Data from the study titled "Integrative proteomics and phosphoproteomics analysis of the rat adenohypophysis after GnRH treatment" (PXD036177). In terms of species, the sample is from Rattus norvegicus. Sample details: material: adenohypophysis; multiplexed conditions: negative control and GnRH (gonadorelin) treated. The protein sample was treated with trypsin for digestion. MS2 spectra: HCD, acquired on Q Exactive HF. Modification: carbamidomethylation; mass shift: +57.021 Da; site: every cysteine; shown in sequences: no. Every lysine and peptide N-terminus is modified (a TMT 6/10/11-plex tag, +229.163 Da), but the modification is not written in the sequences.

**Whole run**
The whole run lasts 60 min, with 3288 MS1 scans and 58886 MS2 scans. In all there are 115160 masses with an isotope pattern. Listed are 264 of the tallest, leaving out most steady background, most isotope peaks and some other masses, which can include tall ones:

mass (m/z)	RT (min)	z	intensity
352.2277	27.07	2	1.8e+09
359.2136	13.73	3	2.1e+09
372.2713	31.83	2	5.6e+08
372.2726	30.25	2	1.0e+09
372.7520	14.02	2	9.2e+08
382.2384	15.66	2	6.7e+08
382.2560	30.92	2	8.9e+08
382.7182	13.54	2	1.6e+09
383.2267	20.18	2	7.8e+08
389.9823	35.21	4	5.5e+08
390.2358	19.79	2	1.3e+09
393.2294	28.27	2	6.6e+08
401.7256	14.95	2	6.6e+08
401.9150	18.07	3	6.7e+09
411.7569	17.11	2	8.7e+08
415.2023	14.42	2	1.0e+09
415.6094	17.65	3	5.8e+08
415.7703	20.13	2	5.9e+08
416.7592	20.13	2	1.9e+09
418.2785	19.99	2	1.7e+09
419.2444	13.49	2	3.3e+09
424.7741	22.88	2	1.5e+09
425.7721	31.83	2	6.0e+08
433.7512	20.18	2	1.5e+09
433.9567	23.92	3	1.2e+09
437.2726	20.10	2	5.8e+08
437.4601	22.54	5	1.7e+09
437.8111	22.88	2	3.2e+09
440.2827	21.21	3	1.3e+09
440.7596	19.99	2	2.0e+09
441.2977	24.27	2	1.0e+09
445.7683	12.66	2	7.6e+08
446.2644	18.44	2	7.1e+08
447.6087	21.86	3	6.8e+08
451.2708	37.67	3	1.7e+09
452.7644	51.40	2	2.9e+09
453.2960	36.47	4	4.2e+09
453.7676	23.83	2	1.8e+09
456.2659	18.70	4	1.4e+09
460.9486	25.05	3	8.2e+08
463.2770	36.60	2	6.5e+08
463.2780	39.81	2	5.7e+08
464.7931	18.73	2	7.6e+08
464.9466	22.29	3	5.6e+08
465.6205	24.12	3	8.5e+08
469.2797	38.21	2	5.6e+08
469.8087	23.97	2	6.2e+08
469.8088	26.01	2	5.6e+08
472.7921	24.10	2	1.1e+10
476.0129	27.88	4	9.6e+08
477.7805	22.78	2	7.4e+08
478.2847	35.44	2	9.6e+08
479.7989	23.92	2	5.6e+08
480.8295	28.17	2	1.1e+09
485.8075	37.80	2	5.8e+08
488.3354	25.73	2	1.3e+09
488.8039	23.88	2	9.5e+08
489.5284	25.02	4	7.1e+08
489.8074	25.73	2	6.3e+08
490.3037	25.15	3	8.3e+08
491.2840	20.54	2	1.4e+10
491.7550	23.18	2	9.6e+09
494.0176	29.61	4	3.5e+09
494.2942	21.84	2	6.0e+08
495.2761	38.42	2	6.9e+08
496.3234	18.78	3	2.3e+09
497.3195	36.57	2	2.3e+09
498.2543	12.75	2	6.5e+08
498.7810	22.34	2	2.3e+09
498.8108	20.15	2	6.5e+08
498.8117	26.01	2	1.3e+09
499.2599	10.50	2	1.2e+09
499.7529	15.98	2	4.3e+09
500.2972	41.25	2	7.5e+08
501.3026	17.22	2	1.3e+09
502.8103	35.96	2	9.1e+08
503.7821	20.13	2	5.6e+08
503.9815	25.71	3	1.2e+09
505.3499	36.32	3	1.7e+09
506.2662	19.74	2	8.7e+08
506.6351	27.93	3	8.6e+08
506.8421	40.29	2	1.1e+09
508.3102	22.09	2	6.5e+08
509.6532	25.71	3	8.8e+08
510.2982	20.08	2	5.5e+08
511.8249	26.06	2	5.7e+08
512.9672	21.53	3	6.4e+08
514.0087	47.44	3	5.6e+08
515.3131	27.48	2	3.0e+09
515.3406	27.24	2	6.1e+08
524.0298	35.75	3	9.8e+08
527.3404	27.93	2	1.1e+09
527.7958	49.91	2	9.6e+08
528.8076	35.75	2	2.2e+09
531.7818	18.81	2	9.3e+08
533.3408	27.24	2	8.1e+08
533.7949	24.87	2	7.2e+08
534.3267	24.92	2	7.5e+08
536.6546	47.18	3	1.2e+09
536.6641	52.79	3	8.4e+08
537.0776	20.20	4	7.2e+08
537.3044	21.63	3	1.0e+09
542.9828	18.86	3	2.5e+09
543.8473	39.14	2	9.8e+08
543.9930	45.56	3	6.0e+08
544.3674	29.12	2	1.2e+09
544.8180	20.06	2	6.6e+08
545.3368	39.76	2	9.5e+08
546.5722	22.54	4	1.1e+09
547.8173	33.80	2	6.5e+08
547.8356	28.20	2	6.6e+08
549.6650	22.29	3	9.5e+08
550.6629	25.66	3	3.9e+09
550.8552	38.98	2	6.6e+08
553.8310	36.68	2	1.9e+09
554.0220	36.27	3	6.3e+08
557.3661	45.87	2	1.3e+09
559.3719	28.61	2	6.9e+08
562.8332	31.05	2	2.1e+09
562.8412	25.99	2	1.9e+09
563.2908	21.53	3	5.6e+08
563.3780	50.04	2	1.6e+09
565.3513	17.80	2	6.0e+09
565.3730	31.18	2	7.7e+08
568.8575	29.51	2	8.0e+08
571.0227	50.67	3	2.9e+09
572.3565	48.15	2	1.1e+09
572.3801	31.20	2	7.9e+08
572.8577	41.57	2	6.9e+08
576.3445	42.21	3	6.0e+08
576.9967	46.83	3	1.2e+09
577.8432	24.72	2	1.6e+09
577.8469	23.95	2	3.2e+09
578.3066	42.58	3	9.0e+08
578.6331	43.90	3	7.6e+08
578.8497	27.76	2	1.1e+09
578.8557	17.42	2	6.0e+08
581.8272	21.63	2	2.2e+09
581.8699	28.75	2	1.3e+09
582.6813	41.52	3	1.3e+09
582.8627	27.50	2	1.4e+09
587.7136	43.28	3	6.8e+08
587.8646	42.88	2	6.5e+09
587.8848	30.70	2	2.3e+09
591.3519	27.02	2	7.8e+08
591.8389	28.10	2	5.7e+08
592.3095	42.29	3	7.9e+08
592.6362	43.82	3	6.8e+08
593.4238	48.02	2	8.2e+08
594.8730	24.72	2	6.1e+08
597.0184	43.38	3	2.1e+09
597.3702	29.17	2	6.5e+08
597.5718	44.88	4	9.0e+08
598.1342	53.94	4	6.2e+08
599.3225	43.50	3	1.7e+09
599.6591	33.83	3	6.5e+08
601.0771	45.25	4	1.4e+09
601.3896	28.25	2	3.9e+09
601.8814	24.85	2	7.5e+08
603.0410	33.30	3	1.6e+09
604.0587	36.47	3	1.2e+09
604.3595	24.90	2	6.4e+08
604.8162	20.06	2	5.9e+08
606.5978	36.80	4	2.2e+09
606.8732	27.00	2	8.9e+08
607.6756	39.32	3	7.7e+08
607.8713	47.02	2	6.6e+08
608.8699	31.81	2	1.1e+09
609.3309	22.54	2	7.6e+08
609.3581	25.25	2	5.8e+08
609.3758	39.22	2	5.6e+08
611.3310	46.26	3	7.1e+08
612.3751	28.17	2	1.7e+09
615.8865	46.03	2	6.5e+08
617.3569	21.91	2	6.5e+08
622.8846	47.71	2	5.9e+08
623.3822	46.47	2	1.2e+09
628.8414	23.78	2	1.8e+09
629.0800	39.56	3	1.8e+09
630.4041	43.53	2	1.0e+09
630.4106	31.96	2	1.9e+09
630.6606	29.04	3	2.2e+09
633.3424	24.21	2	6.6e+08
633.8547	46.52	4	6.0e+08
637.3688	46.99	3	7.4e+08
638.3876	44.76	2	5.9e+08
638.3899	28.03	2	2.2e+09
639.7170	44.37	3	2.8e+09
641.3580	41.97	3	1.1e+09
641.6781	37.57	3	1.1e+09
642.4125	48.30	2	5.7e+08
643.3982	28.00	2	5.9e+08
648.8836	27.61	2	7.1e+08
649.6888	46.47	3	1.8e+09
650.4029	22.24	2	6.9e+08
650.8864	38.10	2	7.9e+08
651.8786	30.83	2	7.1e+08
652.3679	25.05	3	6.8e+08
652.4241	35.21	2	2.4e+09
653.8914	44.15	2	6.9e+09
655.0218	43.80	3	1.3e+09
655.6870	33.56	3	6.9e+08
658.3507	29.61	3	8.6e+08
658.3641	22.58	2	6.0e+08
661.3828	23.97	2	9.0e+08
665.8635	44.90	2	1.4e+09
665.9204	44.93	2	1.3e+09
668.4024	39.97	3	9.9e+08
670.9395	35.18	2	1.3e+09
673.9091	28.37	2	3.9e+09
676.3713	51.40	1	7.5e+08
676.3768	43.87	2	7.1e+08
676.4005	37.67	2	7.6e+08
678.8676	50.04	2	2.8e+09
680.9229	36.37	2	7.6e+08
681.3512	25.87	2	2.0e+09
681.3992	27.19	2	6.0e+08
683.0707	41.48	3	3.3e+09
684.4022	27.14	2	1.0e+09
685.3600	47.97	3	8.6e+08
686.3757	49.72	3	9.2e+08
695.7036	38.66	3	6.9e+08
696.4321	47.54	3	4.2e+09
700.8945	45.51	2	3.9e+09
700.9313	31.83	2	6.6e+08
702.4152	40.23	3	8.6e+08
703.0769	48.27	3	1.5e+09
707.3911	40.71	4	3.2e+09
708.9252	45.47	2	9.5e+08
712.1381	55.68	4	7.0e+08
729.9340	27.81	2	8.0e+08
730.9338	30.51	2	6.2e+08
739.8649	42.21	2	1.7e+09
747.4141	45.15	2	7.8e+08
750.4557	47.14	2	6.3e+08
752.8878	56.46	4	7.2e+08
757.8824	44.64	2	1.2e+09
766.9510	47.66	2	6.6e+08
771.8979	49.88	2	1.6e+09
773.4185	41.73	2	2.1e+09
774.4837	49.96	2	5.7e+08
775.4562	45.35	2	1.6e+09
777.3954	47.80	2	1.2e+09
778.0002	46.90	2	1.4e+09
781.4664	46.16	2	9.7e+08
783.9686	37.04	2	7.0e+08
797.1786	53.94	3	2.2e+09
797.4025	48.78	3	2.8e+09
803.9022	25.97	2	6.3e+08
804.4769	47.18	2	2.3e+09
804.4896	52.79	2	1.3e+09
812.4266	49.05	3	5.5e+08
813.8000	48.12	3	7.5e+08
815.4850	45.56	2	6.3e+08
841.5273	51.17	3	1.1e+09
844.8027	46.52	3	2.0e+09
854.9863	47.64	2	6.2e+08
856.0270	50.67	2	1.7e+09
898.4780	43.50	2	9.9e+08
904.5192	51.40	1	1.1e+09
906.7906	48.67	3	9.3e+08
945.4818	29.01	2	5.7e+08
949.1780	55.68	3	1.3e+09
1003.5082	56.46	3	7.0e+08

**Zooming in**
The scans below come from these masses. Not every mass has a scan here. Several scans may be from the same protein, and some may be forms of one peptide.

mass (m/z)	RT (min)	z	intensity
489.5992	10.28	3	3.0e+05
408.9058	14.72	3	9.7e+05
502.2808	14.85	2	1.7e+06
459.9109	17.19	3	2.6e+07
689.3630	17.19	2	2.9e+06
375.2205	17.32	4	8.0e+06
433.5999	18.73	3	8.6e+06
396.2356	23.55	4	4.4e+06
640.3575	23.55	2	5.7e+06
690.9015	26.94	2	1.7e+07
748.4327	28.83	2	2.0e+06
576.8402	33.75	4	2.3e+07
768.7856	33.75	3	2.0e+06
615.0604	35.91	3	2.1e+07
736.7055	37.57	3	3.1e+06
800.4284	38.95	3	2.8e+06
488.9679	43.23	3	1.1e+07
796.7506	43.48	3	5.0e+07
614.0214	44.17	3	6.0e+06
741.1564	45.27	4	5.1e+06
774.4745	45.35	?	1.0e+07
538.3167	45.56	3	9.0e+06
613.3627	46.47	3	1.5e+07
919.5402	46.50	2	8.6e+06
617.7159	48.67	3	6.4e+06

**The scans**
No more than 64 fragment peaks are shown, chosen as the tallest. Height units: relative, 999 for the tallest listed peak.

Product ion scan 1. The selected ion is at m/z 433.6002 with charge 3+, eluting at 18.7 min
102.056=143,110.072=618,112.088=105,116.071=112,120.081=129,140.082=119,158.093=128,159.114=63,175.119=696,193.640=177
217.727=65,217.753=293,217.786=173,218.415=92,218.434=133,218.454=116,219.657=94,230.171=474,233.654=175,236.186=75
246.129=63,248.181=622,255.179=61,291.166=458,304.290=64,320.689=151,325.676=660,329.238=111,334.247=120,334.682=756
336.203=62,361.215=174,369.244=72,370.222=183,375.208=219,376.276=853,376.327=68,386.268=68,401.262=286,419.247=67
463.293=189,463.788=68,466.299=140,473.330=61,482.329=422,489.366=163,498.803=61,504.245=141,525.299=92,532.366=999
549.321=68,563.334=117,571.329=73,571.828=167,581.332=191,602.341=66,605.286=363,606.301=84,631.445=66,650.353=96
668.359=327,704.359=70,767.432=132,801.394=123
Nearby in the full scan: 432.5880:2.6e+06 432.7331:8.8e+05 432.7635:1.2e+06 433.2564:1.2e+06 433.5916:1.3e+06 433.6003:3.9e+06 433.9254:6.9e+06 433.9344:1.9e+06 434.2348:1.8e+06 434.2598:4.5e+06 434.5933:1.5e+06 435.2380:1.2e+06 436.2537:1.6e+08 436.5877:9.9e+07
Peak assignments: 376.276 y1 +K | 532.366 y3 +VG | 631.445 y4 +V | 329.238 b1 +V | 466.299 b2 +H | 233.654 b2(2+) | 581.332 b3 +D | 291.166 b3(2+) | 668.359 b4 +S | 334.682 b4(2+) | 767.432 b5 +V | 650.353 b4-H2O | 325.676 b4-H2O(2+) | 375.208 b5-H2O(2+) | 110.072 imm H | 230.171 cleaved tag
Potential peptides:
  VHDSVVGK (0.99)

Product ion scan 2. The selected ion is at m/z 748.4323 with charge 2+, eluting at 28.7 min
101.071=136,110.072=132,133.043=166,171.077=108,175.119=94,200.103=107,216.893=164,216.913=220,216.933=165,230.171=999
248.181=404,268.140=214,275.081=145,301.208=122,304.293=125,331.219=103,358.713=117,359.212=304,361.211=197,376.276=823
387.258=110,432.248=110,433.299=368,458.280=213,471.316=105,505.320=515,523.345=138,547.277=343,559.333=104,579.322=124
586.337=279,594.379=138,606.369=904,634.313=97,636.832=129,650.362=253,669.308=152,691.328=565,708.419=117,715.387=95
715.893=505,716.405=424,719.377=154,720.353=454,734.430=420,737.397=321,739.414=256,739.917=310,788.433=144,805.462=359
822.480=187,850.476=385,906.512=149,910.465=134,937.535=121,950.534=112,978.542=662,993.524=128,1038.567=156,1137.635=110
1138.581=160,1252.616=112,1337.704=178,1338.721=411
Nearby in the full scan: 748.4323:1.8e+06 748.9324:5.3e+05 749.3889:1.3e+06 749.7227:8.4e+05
Peak assignments: 376.276 y1 +K | 523.345 y2 +F | 594.379 y3 +A | 708.419 y4 +N | 937.535 y6 +TQ | 1038.567 y7 +T | 1137.635 y8 +V | 359.212 b1 +E | 458.280 b2 +V | 559.333 b3 +T | 788.433 b5 +TQ | 331.219 a1 | 739.414 parent-H2O(2+) | 739.917 parent-NH3(2+) | 101.071 imm Q | 230.171 cleaved tag
Potential peptides:
  EVTTQNAFK (0.99)

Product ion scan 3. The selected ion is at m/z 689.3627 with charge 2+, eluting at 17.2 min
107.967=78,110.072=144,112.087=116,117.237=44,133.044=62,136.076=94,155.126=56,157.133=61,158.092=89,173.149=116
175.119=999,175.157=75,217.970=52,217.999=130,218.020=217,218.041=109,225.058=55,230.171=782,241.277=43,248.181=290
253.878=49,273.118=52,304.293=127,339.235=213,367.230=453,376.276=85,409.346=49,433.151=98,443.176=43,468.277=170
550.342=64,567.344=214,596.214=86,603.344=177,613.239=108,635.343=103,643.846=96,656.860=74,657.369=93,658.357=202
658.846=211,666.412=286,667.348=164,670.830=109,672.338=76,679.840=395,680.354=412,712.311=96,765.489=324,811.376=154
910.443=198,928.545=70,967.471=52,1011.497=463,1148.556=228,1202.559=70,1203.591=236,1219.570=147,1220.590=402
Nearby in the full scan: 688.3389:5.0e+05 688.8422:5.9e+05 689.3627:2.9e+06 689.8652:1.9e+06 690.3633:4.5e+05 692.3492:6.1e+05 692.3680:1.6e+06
Peak assignments: 175.119 y1 +R | 613.239 y4 +YCD | 712.311 y5 +V | 811.376 y6 +V | 910.443 y7 +V | 1011.497 y8 +T | 367.230 b1 +H | 468.277 b2 +T | 567.344 b3 +V | 666.412 b4 +V | 765.489 b5 +V | 928.545 b6 +Y | 1203.591 b8 +CD | 158.092 y1-NH3 | 273.118 y2-NH3 | 433.151 y3-NH3 | 596.214 y4-NH3 | 339.235 a1 | 680.354 parent-H2O(2+) | 110.072 imm H | 112.087 imm R-NH3 | 133.044 imm C(cam) | 136.076 imm Y | 230.171 cleaved tag
Potential peptides:
  HTVVVYCDR (0.99)

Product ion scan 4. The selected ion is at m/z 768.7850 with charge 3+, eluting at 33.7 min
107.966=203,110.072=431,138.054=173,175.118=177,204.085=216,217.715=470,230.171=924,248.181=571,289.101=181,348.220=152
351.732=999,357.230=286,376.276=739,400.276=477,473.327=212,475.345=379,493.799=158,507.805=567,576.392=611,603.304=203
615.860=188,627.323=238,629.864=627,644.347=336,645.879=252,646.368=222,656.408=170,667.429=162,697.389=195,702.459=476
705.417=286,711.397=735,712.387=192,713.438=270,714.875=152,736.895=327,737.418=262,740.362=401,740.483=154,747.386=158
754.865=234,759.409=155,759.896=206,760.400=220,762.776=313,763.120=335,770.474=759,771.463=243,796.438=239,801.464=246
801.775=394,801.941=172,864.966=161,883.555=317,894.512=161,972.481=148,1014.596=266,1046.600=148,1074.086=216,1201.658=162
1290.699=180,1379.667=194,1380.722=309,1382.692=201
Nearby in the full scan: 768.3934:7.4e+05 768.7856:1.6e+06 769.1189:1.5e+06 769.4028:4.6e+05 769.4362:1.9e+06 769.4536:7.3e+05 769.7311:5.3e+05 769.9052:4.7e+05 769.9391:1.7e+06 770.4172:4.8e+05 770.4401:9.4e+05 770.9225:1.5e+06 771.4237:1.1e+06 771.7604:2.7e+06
Peak assignments: 376.276 y1 +K | 475.345 y2 +V | 576.392 y3 +T | 713.438 y4 +H | 357.230 y4(2+) | 770.474 y5 +G | 883.555 y6 +L | 645.879 y9(2+) +PFY | 801.941 y12(2+) +PSQ | 702.459 b2 +KD | 351.732 b2(2+) | 1014.596 b5 +PSQ | 507.805 b5(2+) | 629.864 b7(2+) +PF | 711.397 b8(2+) +Y | 796.438 b10(2+) +LG | 864.966 b11(2+) +H | 348.220 y4-H2O(2+) | 762.776 parent-H2O(3+) | 763.120 parent-NH3(3+) | 110.072 imm H | 230.171 cleaved tag
Potential peptides:
  KDPSQPFYLGHTVK (0.99)

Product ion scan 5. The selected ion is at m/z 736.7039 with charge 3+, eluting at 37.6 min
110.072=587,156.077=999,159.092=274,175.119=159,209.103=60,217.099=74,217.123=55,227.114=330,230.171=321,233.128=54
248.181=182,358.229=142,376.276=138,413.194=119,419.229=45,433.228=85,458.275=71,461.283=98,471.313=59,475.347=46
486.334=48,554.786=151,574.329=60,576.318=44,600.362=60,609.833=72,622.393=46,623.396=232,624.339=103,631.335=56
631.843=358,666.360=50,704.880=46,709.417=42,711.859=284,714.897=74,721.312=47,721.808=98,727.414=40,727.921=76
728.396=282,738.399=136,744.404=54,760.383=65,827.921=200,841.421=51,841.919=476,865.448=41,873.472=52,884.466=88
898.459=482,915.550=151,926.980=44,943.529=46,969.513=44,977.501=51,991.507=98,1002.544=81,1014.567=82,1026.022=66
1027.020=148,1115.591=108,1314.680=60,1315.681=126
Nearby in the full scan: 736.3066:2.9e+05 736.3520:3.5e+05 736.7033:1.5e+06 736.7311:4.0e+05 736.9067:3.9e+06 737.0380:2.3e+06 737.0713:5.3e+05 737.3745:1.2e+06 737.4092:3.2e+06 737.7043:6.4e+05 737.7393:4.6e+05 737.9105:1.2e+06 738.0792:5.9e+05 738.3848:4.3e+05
Peak assignments: 156.077 y1 +H | 227.114 y2 +A | 413.194 y3 +W | 461.283 b4(2+) | 574.329 b6(2+) +PE | 631.843 b7(2+) +D | 711.859 b8(2+) +C | 760.383 b9(2+) +P | 841.919 b10(2+) +Y | 898.459 b11(2+) +L | 991.507 b12(2+) +W | 1027.020 b13(2+) +A | 209.103 y2-H2O | 110.072 imm H | 159.092 imm W | 230.171 cleaved tag
Potential peptides:
  YGNKPEDCPYLWAH (0.99)

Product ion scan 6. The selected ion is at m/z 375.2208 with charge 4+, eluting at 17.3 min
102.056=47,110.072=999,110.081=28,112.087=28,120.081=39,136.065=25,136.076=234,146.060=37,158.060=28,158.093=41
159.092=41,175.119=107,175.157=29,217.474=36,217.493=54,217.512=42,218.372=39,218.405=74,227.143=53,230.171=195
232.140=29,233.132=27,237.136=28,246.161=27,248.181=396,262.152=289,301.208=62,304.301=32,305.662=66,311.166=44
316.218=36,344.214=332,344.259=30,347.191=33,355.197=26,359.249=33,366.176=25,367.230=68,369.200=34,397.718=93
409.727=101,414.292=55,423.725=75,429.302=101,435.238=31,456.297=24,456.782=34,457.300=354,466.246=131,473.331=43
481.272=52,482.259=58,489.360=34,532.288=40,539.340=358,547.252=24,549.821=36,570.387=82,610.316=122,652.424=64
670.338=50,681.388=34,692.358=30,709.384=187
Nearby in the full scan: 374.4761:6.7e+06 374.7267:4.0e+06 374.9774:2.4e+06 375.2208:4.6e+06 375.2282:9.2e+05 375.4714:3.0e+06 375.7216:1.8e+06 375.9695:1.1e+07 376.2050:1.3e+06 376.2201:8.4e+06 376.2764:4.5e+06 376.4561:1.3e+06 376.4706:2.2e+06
Peak assignments: 539.340 y2 +YK | 652.424 y3 +I | 344.214 b1 +N | 481.272 b2 +H | 610.316 b3 +E | 305.662 b3(2+) | 709.384 b4 +V | 355.197 b4(2+) | 423.725 b5(2+) +H | 359.249 y1-NH3 | 692.358 b4-NH3 | 316.218 a1 | 681.388 a4 | 237.136 int. VH | 366.176 int. HEV | 102.056 imm E | 110.072 imm H | 136.076 imm Y | 230.171 cleaved tag
Potential peptides:
  NHEVHIYK (0.99)

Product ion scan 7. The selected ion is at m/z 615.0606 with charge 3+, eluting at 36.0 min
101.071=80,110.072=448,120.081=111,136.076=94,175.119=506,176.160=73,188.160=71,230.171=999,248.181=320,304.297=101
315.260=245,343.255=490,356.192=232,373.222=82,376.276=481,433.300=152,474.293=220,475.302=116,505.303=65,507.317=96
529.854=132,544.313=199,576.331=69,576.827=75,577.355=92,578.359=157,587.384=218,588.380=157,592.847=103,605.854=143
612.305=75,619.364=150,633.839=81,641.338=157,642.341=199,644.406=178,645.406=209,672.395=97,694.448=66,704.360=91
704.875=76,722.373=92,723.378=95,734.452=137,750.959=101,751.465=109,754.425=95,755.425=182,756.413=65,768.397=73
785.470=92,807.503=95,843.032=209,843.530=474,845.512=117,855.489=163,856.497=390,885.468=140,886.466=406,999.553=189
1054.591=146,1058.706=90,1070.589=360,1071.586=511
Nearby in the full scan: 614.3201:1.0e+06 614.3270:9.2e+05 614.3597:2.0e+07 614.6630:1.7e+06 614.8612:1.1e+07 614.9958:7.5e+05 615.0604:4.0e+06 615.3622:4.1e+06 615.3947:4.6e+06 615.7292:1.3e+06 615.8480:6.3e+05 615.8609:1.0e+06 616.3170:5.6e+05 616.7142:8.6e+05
Peak assignments: 376.276 y1 +K | 1058.706 y5 | 529.854 y5(2+) | 750.959 y9(2+) | 343.255 b1 +I | 672.395 b4 +NSQ | 785.470 b5 +L | 734.452 b9(2+) | 315.260 a1 | 101.071 imm Q | 230.171 cleaved tag | 751.465 y9(2+) isotope
Potential peptides:
  INSQLPLKDK (0.90)
Probably mixed in: LMLGPNPTR [z=2] - 175.119 y1 | 373.222 y3 | 474.293 b2 | 587.384 b3 | 641.338 y6 | 644.406 b4 | 754.425 y7 | 885.468 y8

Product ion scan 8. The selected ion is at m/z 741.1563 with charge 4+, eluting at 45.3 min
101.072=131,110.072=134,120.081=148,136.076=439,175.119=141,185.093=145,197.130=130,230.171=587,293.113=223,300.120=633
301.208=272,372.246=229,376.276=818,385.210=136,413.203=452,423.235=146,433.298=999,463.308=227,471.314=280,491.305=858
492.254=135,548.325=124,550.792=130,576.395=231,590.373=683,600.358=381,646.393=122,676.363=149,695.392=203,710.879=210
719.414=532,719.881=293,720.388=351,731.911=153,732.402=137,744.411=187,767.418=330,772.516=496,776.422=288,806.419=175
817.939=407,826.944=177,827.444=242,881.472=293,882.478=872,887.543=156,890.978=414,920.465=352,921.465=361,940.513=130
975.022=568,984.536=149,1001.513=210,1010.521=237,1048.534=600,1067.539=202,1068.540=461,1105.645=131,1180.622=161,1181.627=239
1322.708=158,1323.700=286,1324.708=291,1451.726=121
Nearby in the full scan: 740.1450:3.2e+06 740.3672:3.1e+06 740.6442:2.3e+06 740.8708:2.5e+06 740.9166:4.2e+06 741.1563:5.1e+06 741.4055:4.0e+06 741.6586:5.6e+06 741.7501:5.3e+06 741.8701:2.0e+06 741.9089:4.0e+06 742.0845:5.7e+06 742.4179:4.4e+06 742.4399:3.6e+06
Peak assignments: 376.276 y1 +K | 491.305 y2 +D | 590.373 y3 +V | 719.414 y4 +E | 882.478 y5 +Y | 676.363 b10(2+) | 719.881 b11(2+) +S | 776.422 b12(2+) +I | 826.944 b13(2+) +T | 890.978 b14(2+) +Q | 940.513 b15(2+) +V | 710.879 b11-H2O(2+) | 767.418 b12-H2O(2+) | 817.939 b13-H2O(2+) | 975.022 b16-H2O(2+) | 101.072 imm Q | 110.072 imm H | 136.076 imm Y | 230.171 cleaved tag | 720.388 b11(2+) isotope | 827.444 b13(2+) isotope
Potential peptides:
  NTALETLHQNSITQVSIYEVDK (0.99)
Probably mixed in: AAAATETSSVFADPVISK [z=3] - 372.246 b2 | 463.308 y2 | 576.395 y3 | 744.411 b6 | 772.516 y5 | 887.543 y6 | 1105.645 y8 | 1451.726 b13

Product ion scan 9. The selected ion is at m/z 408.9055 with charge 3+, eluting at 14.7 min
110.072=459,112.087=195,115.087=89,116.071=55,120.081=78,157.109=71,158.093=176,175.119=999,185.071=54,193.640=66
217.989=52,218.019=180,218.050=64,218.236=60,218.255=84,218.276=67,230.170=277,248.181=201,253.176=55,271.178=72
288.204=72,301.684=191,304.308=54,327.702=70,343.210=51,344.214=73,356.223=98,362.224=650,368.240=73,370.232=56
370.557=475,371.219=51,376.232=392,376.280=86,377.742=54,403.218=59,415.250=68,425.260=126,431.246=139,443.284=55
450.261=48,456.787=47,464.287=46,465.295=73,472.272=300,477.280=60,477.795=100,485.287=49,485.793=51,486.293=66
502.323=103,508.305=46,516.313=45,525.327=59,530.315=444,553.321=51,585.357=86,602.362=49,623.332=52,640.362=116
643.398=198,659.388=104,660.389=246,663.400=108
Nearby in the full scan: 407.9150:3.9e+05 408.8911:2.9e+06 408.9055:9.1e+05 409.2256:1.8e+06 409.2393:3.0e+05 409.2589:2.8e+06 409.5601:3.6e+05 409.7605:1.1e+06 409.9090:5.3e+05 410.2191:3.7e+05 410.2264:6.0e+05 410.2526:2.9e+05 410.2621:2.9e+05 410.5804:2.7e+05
Peak assignments: 175.119 y1 +R | 288.204 y2 +L | 425.260 y3 +H | 553.321 y4 +Q | 344.214 b1 +N | 415.250 b2 +A | 472.272 b3 +G | 585.357 b4 +L | 157.109 y1-H2O | 158.093 y1-NH3 | 271.178 y2-NH3 | 623.332 y5-NH3 | 110.072 imm H | 112.087 imm R-NH3 | 230.170 cleaved tag
Potential peptides:
  NAGLSQHLR (0.99)

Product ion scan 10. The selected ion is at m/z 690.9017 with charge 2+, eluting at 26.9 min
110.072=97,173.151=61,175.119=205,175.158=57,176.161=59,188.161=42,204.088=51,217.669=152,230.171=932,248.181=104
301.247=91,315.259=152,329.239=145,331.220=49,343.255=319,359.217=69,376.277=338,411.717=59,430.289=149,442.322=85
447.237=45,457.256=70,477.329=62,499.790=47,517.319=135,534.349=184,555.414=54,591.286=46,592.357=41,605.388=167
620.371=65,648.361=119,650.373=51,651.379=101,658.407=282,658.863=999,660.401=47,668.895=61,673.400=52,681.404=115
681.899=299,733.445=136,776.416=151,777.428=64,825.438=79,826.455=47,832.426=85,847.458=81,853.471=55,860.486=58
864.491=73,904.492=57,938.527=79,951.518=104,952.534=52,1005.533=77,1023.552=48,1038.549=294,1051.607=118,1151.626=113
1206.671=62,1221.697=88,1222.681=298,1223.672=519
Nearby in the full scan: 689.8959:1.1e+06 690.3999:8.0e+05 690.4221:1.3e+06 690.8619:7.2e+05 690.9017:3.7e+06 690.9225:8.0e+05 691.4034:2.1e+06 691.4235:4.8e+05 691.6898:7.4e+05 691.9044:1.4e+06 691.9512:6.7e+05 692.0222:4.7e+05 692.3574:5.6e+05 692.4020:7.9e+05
Peak assignments: 376.277 y1 +K | 477.329 y2 +T | 534.349 y3 +G | 605.388 y4 +A | 733.445 y5 +Q | 864.491 y6 +M | 951.518 y7 +S | 1038.549 y8 +S | 343.255 b1 +L | 430.289 b2 +S | 517.319 b3 +S | 648.361 b4 +M | 776.416 b5 +Q | 847.458 b6 +A | 904.492 b7 +G | 1005.533 b8 +T | 315.259 a1 | 620.371 a4 | 681.899 parent-H2O(2+) | 230.171 cleaved tag
Potential peptides:
  LSSMQAGTK (0.99)
Probably mixed in: VLIAAHGNSLR [z=2] - 175.119 y1 | 442.322 b2 | 555.414 b3 | 825.438 y8 | 938.527 y9 | 1051.607 y10

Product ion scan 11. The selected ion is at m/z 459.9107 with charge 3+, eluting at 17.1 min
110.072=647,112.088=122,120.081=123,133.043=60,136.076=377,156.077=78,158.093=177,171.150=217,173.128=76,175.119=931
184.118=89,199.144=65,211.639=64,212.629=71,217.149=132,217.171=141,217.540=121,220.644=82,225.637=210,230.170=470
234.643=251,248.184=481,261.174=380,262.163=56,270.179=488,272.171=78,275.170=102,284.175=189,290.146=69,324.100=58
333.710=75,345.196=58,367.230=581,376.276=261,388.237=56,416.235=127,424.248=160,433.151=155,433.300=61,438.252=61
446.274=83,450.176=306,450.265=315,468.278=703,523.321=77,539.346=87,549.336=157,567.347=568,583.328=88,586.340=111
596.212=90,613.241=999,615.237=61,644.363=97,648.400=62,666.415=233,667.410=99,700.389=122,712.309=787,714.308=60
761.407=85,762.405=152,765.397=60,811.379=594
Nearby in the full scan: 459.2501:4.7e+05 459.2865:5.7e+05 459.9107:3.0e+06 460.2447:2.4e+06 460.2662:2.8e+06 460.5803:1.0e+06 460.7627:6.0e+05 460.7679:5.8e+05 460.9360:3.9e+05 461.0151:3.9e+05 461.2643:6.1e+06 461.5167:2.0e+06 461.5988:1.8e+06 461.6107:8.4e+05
Same neutral mass as scan 3, in a different charge state and at about the same time. Recurring here: that scan's b1, b2, b3, b4, y1, y4, y5 and y6.
Peak assignments: 175.119 y1 +R | 290.146 y2 +D | 450.176 y3 +C | 613.241 y4 +Y | 712.309 y5 +V | 811.379 y6 +V | 367.230 b1 +H | 184.118 b1(2+) | 468.278 b2 +T | 234.643 b2(2+) | 567.347 b3 +V | 284.175 b3(2+) | 666.415 b4 +V | 333.710 b4(2+) | 158.093 y1-NH3 | 433.151 y3-NH3 | 596.212 y4-NH3 | 450.265 b2-H2O | 225.637 b2-H2O(2+) | 549.336 b3-H2O | 275.170 b3-H2O(2+) | 648.400 b4-H2O | 539.346 a3 | 171.150 int. VV-CO | 199.144 int. VV | 324.100 int. YC | 110.072 imm H | 112.088 imm R-NH3 | 133.043 imm C(cam) | 136.076 imm Y | 230.170 cleaved tag
Potential peptides:
  HTVVVYCDR (0.99)

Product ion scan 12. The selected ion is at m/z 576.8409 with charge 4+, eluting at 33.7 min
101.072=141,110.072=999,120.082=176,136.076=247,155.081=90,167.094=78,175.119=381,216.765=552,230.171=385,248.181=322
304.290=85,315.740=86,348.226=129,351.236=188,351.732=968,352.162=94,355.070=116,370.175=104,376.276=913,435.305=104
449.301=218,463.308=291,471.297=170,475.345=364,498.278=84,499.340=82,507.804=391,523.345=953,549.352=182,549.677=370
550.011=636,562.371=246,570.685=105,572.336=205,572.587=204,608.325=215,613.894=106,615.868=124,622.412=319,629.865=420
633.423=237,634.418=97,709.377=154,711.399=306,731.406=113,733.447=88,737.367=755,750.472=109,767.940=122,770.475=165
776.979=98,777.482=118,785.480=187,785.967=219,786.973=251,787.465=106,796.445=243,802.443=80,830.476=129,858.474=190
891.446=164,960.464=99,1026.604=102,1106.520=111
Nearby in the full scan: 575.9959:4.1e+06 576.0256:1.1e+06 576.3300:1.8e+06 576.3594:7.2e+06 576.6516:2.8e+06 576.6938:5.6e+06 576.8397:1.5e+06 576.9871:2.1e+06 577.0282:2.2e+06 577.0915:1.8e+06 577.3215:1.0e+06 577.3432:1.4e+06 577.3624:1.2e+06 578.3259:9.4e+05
Same neutral mass as scan 4, at another charge and at about the same time. Shared peaks include that scan's b2(2+), b5(2+), b7(2+), b8(2+), b10(2+), y1, y2 and y5.
Peak assignments: 376.276 y1 +K | 475.345 y2 +V | 770.475 y5 +GHT | 351.732 b2(2+) +KD | 507.804 b5(2+) +PSQ | 629.865 b7(2+) +PF | 711.399 b8(2+) +Y | 767.940 b9(2+) +L | 796.445 b10(2+) +G | 348.226 y4-H2O(2+) | 572.336 parent-H2O(4+) | 572.587 parent-NH3(4+) | 101.072 imm Q | 110.072 imm H | 120.082 imm F | 136.076 imm Y | 230.171 cleaved tag
Potential peptides:
  KDPSQPFYLGHTVK (0.99)

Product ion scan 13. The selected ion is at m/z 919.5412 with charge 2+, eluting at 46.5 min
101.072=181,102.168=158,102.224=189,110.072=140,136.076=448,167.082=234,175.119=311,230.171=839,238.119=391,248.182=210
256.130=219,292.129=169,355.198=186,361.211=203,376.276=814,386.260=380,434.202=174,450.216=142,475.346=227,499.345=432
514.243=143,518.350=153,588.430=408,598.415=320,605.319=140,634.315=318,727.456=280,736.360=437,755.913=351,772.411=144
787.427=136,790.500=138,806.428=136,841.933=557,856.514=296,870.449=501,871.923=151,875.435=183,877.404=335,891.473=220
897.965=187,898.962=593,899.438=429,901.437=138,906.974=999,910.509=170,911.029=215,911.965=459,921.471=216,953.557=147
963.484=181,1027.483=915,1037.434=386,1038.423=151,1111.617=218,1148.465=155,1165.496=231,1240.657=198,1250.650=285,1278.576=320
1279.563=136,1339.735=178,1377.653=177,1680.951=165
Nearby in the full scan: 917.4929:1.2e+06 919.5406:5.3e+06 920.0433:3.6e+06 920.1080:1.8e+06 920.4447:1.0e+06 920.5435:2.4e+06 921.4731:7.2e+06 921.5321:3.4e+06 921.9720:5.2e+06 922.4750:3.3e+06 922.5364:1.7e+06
Peak assignments: 376.276 y1 +K | 475.346 y2 +V | 588.430 y3 +I | 953.557 y6 +YSD | 1111.617 y8 +SA | 1240.657 y9 +E | 1339.735 y10 +V | 386.260 b2 +GV | 499.345 b3 +I | 598.415 b4 +V | 727.456 b5 +E | 1250.650 b10 | 911.029 parent-NH3(2+) | 136.076 imm Y | 230.171 cleaved tag
Potential peptides:
  GVIVESAYSDIVK (0.99)

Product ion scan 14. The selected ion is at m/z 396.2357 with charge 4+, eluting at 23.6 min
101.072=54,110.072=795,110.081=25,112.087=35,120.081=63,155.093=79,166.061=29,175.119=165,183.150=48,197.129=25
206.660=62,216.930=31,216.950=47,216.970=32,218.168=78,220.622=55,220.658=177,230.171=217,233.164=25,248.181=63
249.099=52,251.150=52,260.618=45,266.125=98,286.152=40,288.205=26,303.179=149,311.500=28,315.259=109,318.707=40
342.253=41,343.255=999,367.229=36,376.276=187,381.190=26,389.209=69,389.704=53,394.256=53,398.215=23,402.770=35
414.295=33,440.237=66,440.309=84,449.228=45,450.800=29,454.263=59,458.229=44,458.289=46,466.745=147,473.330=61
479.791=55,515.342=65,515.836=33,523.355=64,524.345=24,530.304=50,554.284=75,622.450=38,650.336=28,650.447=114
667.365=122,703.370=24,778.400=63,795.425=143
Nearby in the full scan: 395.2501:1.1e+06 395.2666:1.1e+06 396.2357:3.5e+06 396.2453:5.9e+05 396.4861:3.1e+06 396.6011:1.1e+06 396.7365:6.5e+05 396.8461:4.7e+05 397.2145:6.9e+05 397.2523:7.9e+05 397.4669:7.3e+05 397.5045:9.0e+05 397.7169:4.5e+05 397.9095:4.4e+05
Peak assignments: 175.119 y1 +R | 303.179 y2 +Q | 440.237 y3 +H | 220.622 y3(2+) | 554.284 y4 +N | 667.365 y5 +L | 795.425 y6 +Q | 398.215 y6(2+) | 466.745 y7(2+) +H | 311.500 y7(3+) | 343.255 b1 +L | 440.309 b2 +P | 650.447 b4 +PL | 394.256 b5(2+) +H | 458.289 b6(2+) +Q | 286.152 y2-NH3 | 650.336 y5-NH3 | 778.400 y6-NH3 | 389.704 y6-NH3(2+) | 458.229 y7-NH3(2+) | 315.259 a1 | 622.450 a4 | 251.150 int. LH | 266.125 int. HQ | 101.072 imm Q | 110.072 imm H | 112.087 imm R-NH3 | 230.171 cleaved tag
Potential peptides:
  LPPLHQLNHQR (0.99)

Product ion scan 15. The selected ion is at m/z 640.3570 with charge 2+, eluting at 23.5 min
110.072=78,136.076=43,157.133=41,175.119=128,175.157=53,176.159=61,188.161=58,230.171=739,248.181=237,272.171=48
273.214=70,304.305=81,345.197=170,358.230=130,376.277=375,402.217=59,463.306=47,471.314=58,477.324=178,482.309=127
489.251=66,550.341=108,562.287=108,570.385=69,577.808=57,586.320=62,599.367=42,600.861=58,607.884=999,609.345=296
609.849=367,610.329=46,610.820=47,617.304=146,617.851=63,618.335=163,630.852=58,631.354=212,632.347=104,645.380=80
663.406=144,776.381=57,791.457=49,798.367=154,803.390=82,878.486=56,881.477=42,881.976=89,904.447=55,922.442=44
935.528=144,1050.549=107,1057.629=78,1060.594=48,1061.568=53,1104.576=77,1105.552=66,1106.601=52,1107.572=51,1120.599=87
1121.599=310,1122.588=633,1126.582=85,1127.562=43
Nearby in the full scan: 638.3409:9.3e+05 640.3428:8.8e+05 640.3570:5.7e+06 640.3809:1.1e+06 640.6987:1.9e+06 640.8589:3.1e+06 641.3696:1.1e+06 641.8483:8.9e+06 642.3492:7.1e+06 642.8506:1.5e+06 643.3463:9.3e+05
Peak assignments: 376.277 y1 +K | 477.324 y2 +T | 663.406 y3 +W | 791.457 y4 +Q | 878.486 y5 +S | 935.528 y6 +G | 345.197 b1 +N(+0.98) | 402.217 b2 +G | 489.251 b3 +S | 617.304 b4 +Q | 803.390 b5 +W | 904.447 b6 +T | 645.380 y3-H2O | 631.354 parent-H2O(2+) | 230.171 cleaved tag
Potential peptides:
  N(+0.98)GSQWTK (0.99)

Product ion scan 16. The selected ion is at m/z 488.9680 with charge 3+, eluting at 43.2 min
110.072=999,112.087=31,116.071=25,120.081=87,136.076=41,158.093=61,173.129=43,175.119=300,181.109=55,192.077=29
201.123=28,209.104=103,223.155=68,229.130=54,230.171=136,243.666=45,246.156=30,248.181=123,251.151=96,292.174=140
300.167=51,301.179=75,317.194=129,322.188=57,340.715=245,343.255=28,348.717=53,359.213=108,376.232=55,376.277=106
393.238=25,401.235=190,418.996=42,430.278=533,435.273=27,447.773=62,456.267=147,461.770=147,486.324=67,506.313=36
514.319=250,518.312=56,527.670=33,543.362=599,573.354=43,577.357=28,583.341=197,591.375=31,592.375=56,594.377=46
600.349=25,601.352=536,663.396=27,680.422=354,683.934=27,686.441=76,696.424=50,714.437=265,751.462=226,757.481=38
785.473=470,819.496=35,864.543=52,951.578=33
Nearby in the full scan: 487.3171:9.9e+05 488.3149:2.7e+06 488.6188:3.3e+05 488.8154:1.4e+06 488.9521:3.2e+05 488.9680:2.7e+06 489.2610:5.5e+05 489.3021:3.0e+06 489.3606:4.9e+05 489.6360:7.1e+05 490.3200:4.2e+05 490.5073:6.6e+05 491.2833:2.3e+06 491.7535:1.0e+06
Peak assignments: 175.119 y1 +R | 246.156 y2 +A | 317.194 y3 +A | 430.278 y4 +L | 543.362 y5 +L | 680.422 y6 +H | 340.715 y6(2+) | 751.462 y7 +A | 376.232 y7(2+) | 864.543 y8 +I | 951.578 y9 +S | 401.235 b2 +GN | 514.319 b3 +I | 601.352 b4 +S | 714.437 b5 +I | 785.473 b6 +A | 461.770 b7(2+) +H | 518.312 b8(2+) +L | 158.093 y1-NH3 | 229.130 y2-NH3 | 300.167 y3-NH3 | 663.396 y6-NH3 | 583.341 b4-H2O | 696.424 b5-H2O | 486.324 a3 | 573.354 a4 | 686.441 a5 | 757.481 a6 | 173.129 int. IS-CO | 181.109 int. AH-CO | 201.123 int. IS | 209.104 int. AH | 223.155 int. HL-CO | 251.151 int. HL | 322.188 int. IAH | 435.273 int. IAHL | 110.072 imm H | 112.087 imm R-NH3 | 230.171 cleaved tag
Potential peptides:
  GNISIAHLLAAR (0.99)

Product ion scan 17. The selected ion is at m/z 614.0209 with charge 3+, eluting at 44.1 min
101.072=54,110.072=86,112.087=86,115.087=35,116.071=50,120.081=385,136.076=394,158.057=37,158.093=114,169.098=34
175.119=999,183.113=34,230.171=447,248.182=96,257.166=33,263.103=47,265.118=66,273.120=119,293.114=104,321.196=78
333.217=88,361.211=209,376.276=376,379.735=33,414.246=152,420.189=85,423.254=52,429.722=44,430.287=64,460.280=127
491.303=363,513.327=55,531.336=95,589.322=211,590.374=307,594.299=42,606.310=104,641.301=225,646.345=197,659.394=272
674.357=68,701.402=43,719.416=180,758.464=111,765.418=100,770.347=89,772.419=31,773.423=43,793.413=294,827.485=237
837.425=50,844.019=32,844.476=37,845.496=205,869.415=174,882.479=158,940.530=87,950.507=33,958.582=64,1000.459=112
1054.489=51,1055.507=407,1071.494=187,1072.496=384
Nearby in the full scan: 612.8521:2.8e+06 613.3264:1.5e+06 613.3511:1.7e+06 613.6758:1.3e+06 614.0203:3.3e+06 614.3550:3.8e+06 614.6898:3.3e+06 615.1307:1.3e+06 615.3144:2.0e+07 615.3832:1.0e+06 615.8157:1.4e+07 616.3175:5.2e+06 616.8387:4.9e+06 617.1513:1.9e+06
Relative to scan 8, the neutral mass is about 1121.56 Da lighter. The peaks in common include scan 8's y1, y2, y3, y4 and y5.
Peak assignments: 376.276 y1 +K | 491.303 y2 +D | 590.374 y3 +V | 719.416 y4 +E | 882.479 y5 +Y | 430.287 b2 +SI | 531.336 b3 +T | 659.394 b4 +Q | 758.464 b5 +V | 845.496 b6 +S | 958.582 b7 +I | 701.402 y4-H2O | 513.327 b3-H2O | 827.485 b6-H2O | 101.072 imm Q | 136.076 imm Y | 230.171 cleaved tag
Potential peptides:
  SITQVSIYEVDK (0.99)

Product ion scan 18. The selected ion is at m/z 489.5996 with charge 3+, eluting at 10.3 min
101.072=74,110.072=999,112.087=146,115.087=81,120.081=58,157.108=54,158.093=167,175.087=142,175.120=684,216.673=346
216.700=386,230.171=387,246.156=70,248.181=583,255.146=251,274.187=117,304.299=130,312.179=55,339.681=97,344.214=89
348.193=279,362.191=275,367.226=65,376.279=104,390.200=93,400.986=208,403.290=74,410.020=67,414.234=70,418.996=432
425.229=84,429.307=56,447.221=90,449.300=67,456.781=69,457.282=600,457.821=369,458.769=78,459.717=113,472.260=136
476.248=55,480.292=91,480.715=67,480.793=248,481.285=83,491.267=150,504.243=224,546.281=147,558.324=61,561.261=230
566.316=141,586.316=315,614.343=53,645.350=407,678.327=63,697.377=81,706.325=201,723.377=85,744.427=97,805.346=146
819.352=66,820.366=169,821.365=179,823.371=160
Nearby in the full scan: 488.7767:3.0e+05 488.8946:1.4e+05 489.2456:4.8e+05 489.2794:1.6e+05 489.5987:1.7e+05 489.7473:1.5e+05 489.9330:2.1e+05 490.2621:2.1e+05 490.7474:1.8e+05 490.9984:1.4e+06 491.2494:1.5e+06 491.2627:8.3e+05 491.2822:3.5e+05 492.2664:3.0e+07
Peak assignments: 175.120 y1 +R | 312.179 y2 +H | 546.281 y4 +FS | 645.350 y5 +V | 344.214 b1 +N | 586.316 b3 +QN | 723.377 b4 +H | 362.191 b4(2+) | 157.108 y1-H2O | 158.093 y1-NH3 | 558.324 a3 | 101.072 imm Q | 110.072 imm H | 112.087 imm R-NH3 | 120.081 imm F | 230.171 cleaved tag
Potential peptides:
  NQNHVVFSHR (0.99)

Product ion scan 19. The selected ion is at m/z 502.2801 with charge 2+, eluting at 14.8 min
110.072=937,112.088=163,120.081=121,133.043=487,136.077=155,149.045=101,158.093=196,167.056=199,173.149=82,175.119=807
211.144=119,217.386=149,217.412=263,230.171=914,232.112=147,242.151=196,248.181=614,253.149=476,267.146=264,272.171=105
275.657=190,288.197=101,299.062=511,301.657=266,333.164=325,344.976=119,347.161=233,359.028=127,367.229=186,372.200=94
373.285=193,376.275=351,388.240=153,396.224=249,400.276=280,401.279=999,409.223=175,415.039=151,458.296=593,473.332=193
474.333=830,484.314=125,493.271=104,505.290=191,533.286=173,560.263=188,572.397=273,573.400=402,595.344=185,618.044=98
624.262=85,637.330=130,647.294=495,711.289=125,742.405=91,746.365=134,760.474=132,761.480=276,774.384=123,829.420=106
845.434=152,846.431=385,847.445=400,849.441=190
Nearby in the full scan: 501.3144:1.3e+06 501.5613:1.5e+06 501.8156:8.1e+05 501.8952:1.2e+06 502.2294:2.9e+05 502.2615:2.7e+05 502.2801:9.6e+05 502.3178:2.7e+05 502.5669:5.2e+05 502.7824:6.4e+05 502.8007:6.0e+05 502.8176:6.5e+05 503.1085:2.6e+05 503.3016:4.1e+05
Peak assignments: no assignments
Potential peptides: no confident match

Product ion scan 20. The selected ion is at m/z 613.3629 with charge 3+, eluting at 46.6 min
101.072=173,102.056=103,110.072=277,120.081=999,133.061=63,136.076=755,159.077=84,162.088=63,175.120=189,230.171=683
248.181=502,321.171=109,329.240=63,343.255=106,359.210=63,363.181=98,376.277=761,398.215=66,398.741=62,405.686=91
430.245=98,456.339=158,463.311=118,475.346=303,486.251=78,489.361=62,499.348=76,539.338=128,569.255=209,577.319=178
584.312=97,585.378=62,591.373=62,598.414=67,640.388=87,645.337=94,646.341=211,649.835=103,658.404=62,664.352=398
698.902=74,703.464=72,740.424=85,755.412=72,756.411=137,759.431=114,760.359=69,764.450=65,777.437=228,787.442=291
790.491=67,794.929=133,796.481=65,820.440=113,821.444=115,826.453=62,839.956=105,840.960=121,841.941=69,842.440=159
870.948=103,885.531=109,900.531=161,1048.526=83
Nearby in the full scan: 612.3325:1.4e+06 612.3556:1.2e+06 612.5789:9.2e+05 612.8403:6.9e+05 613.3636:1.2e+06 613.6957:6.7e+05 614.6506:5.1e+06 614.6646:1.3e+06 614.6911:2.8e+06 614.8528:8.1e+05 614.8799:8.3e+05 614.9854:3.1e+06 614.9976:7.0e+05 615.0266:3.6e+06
The same neutral mass as scan 13, at another charge and at about the same time. The peaks in common include scan 13's b3, b4, y1 and y2.
Peak assignments: 376.277 y1 +K | 475.346 y2 +V | 703.464 y4 +DI | 790.491 y5 +S | 499.348 b3 +GVI | 598.414 b4 +V | 885.531 b7 +ESA | 796.481 b6-H2O | 102.056 imm E | 136.076 imm Y | 230.171 cleaved tag
Potential peptides:
  GVIVESAYSDIVK (0.98)

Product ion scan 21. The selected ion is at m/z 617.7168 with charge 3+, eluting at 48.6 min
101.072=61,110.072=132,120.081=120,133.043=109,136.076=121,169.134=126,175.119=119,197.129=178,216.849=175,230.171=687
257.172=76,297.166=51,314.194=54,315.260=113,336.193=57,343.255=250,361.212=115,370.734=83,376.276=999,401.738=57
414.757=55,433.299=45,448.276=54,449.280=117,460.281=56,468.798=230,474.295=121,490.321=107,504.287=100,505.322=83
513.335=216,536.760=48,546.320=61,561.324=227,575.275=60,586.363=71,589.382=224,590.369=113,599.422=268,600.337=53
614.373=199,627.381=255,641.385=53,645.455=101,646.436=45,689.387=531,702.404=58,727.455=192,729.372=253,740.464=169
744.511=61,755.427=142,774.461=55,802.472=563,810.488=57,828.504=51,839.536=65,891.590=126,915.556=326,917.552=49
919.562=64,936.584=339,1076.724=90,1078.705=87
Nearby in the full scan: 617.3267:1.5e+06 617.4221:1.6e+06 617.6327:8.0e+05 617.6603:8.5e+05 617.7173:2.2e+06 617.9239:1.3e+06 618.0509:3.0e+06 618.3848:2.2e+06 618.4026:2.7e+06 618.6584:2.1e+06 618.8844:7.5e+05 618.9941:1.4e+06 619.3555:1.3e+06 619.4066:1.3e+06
Peak assignments: 376.276 y1 +K | 513.335 y2 +H | 257.172 y2(2+) | 627.381 y3 +N | 314.194 y3(2+) | 740.464 y4 +L | 370.734 y4(2+) | 839.536 y5 +V | 936.584 y6 +P | 468.798 y6(2+) | 361.212 b1 +M | 474.295 b2 +I | 561.324 b3 +S | 689.387 b4 +Q | 802.472 b5 +L | 915.556 b6 +L | 919.562 y6-NH3 | 460.281 y6-NH3(2+) | 169.134 int. PV-CO | 197.129 int. PV | 101.072 imm Q | 110.072 imm H | 230.171 cleaved tag
Potential peptides:
  MISQLLPVLNHK (0.99)

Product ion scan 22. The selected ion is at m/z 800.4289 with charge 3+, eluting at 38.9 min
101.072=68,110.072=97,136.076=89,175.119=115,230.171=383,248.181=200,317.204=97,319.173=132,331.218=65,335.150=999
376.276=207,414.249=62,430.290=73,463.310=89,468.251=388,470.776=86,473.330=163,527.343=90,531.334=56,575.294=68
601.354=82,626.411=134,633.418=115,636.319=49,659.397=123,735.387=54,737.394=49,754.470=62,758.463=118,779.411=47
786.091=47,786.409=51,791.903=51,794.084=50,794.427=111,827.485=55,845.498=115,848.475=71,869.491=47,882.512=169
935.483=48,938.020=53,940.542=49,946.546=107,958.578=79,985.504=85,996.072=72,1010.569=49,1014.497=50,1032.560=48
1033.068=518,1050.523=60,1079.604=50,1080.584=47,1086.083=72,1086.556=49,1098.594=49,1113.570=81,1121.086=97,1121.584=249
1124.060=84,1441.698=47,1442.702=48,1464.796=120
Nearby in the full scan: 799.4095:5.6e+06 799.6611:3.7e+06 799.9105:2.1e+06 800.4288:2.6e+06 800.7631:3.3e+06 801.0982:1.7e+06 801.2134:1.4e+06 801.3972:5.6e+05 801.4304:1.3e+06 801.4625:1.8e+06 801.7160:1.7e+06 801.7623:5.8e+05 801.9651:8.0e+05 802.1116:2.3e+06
Compared with scan 17, the neutral mass is about 559.22 Da heavier. Shared peaks include scan 17's b2, b3, b4, b5, b6 and b7. Moved by the same mass: scan 17's y1 to 935.483 (y5 here), y2 to 1050.523 (y6 here), y5 to 1441.698 (y9 here).
Peak assignments: 175.119 y1 +R | 335.150 y2 +C | 935.483 y5 +KQD | 468.251 y5(2+) | 1050.523 y6 +D | 575.294 y7(2+) +V | 1441.698 y9 +YE | 985.504 y14(2+) | 317.204 b1 +S | 430.290 b2 +I | 531.334 b3 +T | 659.397 b4 +Q | 758.463 b5 +V | 845.498 b6 +S | 958.578 b7 +I | 1464.796 b11 | 1033.068 b14(2+) +KQD | 827.485 b6-H2O | 794.427 parent-H2O(3+) | 601.354 int. DKQ | 101.072 imm Q | 136.076 imm Y | 230.171 cleaved tag | 1442.702 y9 isotope
Potential peptides:
  SITQVSIYEVDKQDCR (0.99)

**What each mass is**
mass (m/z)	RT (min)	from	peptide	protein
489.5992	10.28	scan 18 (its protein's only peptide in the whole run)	NQNHVVFSHR	Ubox5 (rests on one peptide)
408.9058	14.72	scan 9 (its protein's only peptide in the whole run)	NAGLSQHLR	Zfp275 (rests on one peptide)
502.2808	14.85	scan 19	not assigned	-
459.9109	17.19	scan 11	HTVVVYCDR	Dcakd
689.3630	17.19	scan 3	HTVVVYCDR	Dcakd
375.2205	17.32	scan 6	NHEVHIYK	Arpc1a
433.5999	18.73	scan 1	VHDSVVGK	Tcn2
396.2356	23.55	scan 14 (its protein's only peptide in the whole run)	LPPLHQLNHQR	Arhgap8 (rests on one peptide)
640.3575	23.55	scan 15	N(+0.98)GSQWTK	Arpc1a
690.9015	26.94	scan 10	LSSMQAGTK	Tcn2
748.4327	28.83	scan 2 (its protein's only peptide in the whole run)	EVTTQNAFK	Tatdn3 (rests on one peptide)
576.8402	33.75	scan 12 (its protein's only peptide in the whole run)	KDPSQPFYLGHTVK	C1galt1c1 (rests on one peptide)
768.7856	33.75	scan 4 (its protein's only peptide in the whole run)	KDPSQPFYLGHTVK	C1galt1c1 (rests on one peptide)
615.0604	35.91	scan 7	INSQLPLKDK	Dcakd
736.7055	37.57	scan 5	YGNKPEDCPYLWAH	Agl
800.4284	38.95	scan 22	SITQVSIYEVDKQDCR	Arpc1a
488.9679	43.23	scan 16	GNISIAHLLAAR	Fam98a
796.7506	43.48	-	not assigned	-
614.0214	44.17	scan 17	SITQVSIYEVDK	Arpc1a
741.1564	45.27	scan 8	NTALETLHQNSITQVSIYEVDK	Arpc1a
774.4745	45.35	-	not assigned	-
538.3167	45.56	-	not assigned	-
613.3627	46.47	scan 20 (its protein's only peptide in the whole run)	GVIVESAYSDIVK	Ppp2r5a (rests on one peptide)
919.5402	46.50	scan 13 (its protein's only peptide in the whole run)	GVIVESAYSDIVK	Ppp2r5a (rests on one peptide)
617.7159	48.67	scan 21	MISQLLPVLNHK	Tcn2

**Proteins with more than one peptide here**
- Scans 1, 10 and 21: 3 peptides of Transcobalamin-2 (Tcn2, Q9R0D6). These scans cover residues 60-68, 171-178 and 289-300 of its 427 residues.
- Scans 3, 7 and 11: 2 peptides of Dephospho-CoA kinase domain-containing protein (Dcakd, Q6AY55). These scans cover residues 129-137 and 159-168 of its 240 residues.
- Scans 6, 8, 15, 17 and 22: 5 peptides of Actin-related protein 2/3 complex subunit 1A (Arpc1a, Q99PD4). These scans cover residues 29-36, 38-44 and 316-341 of its 370 residues.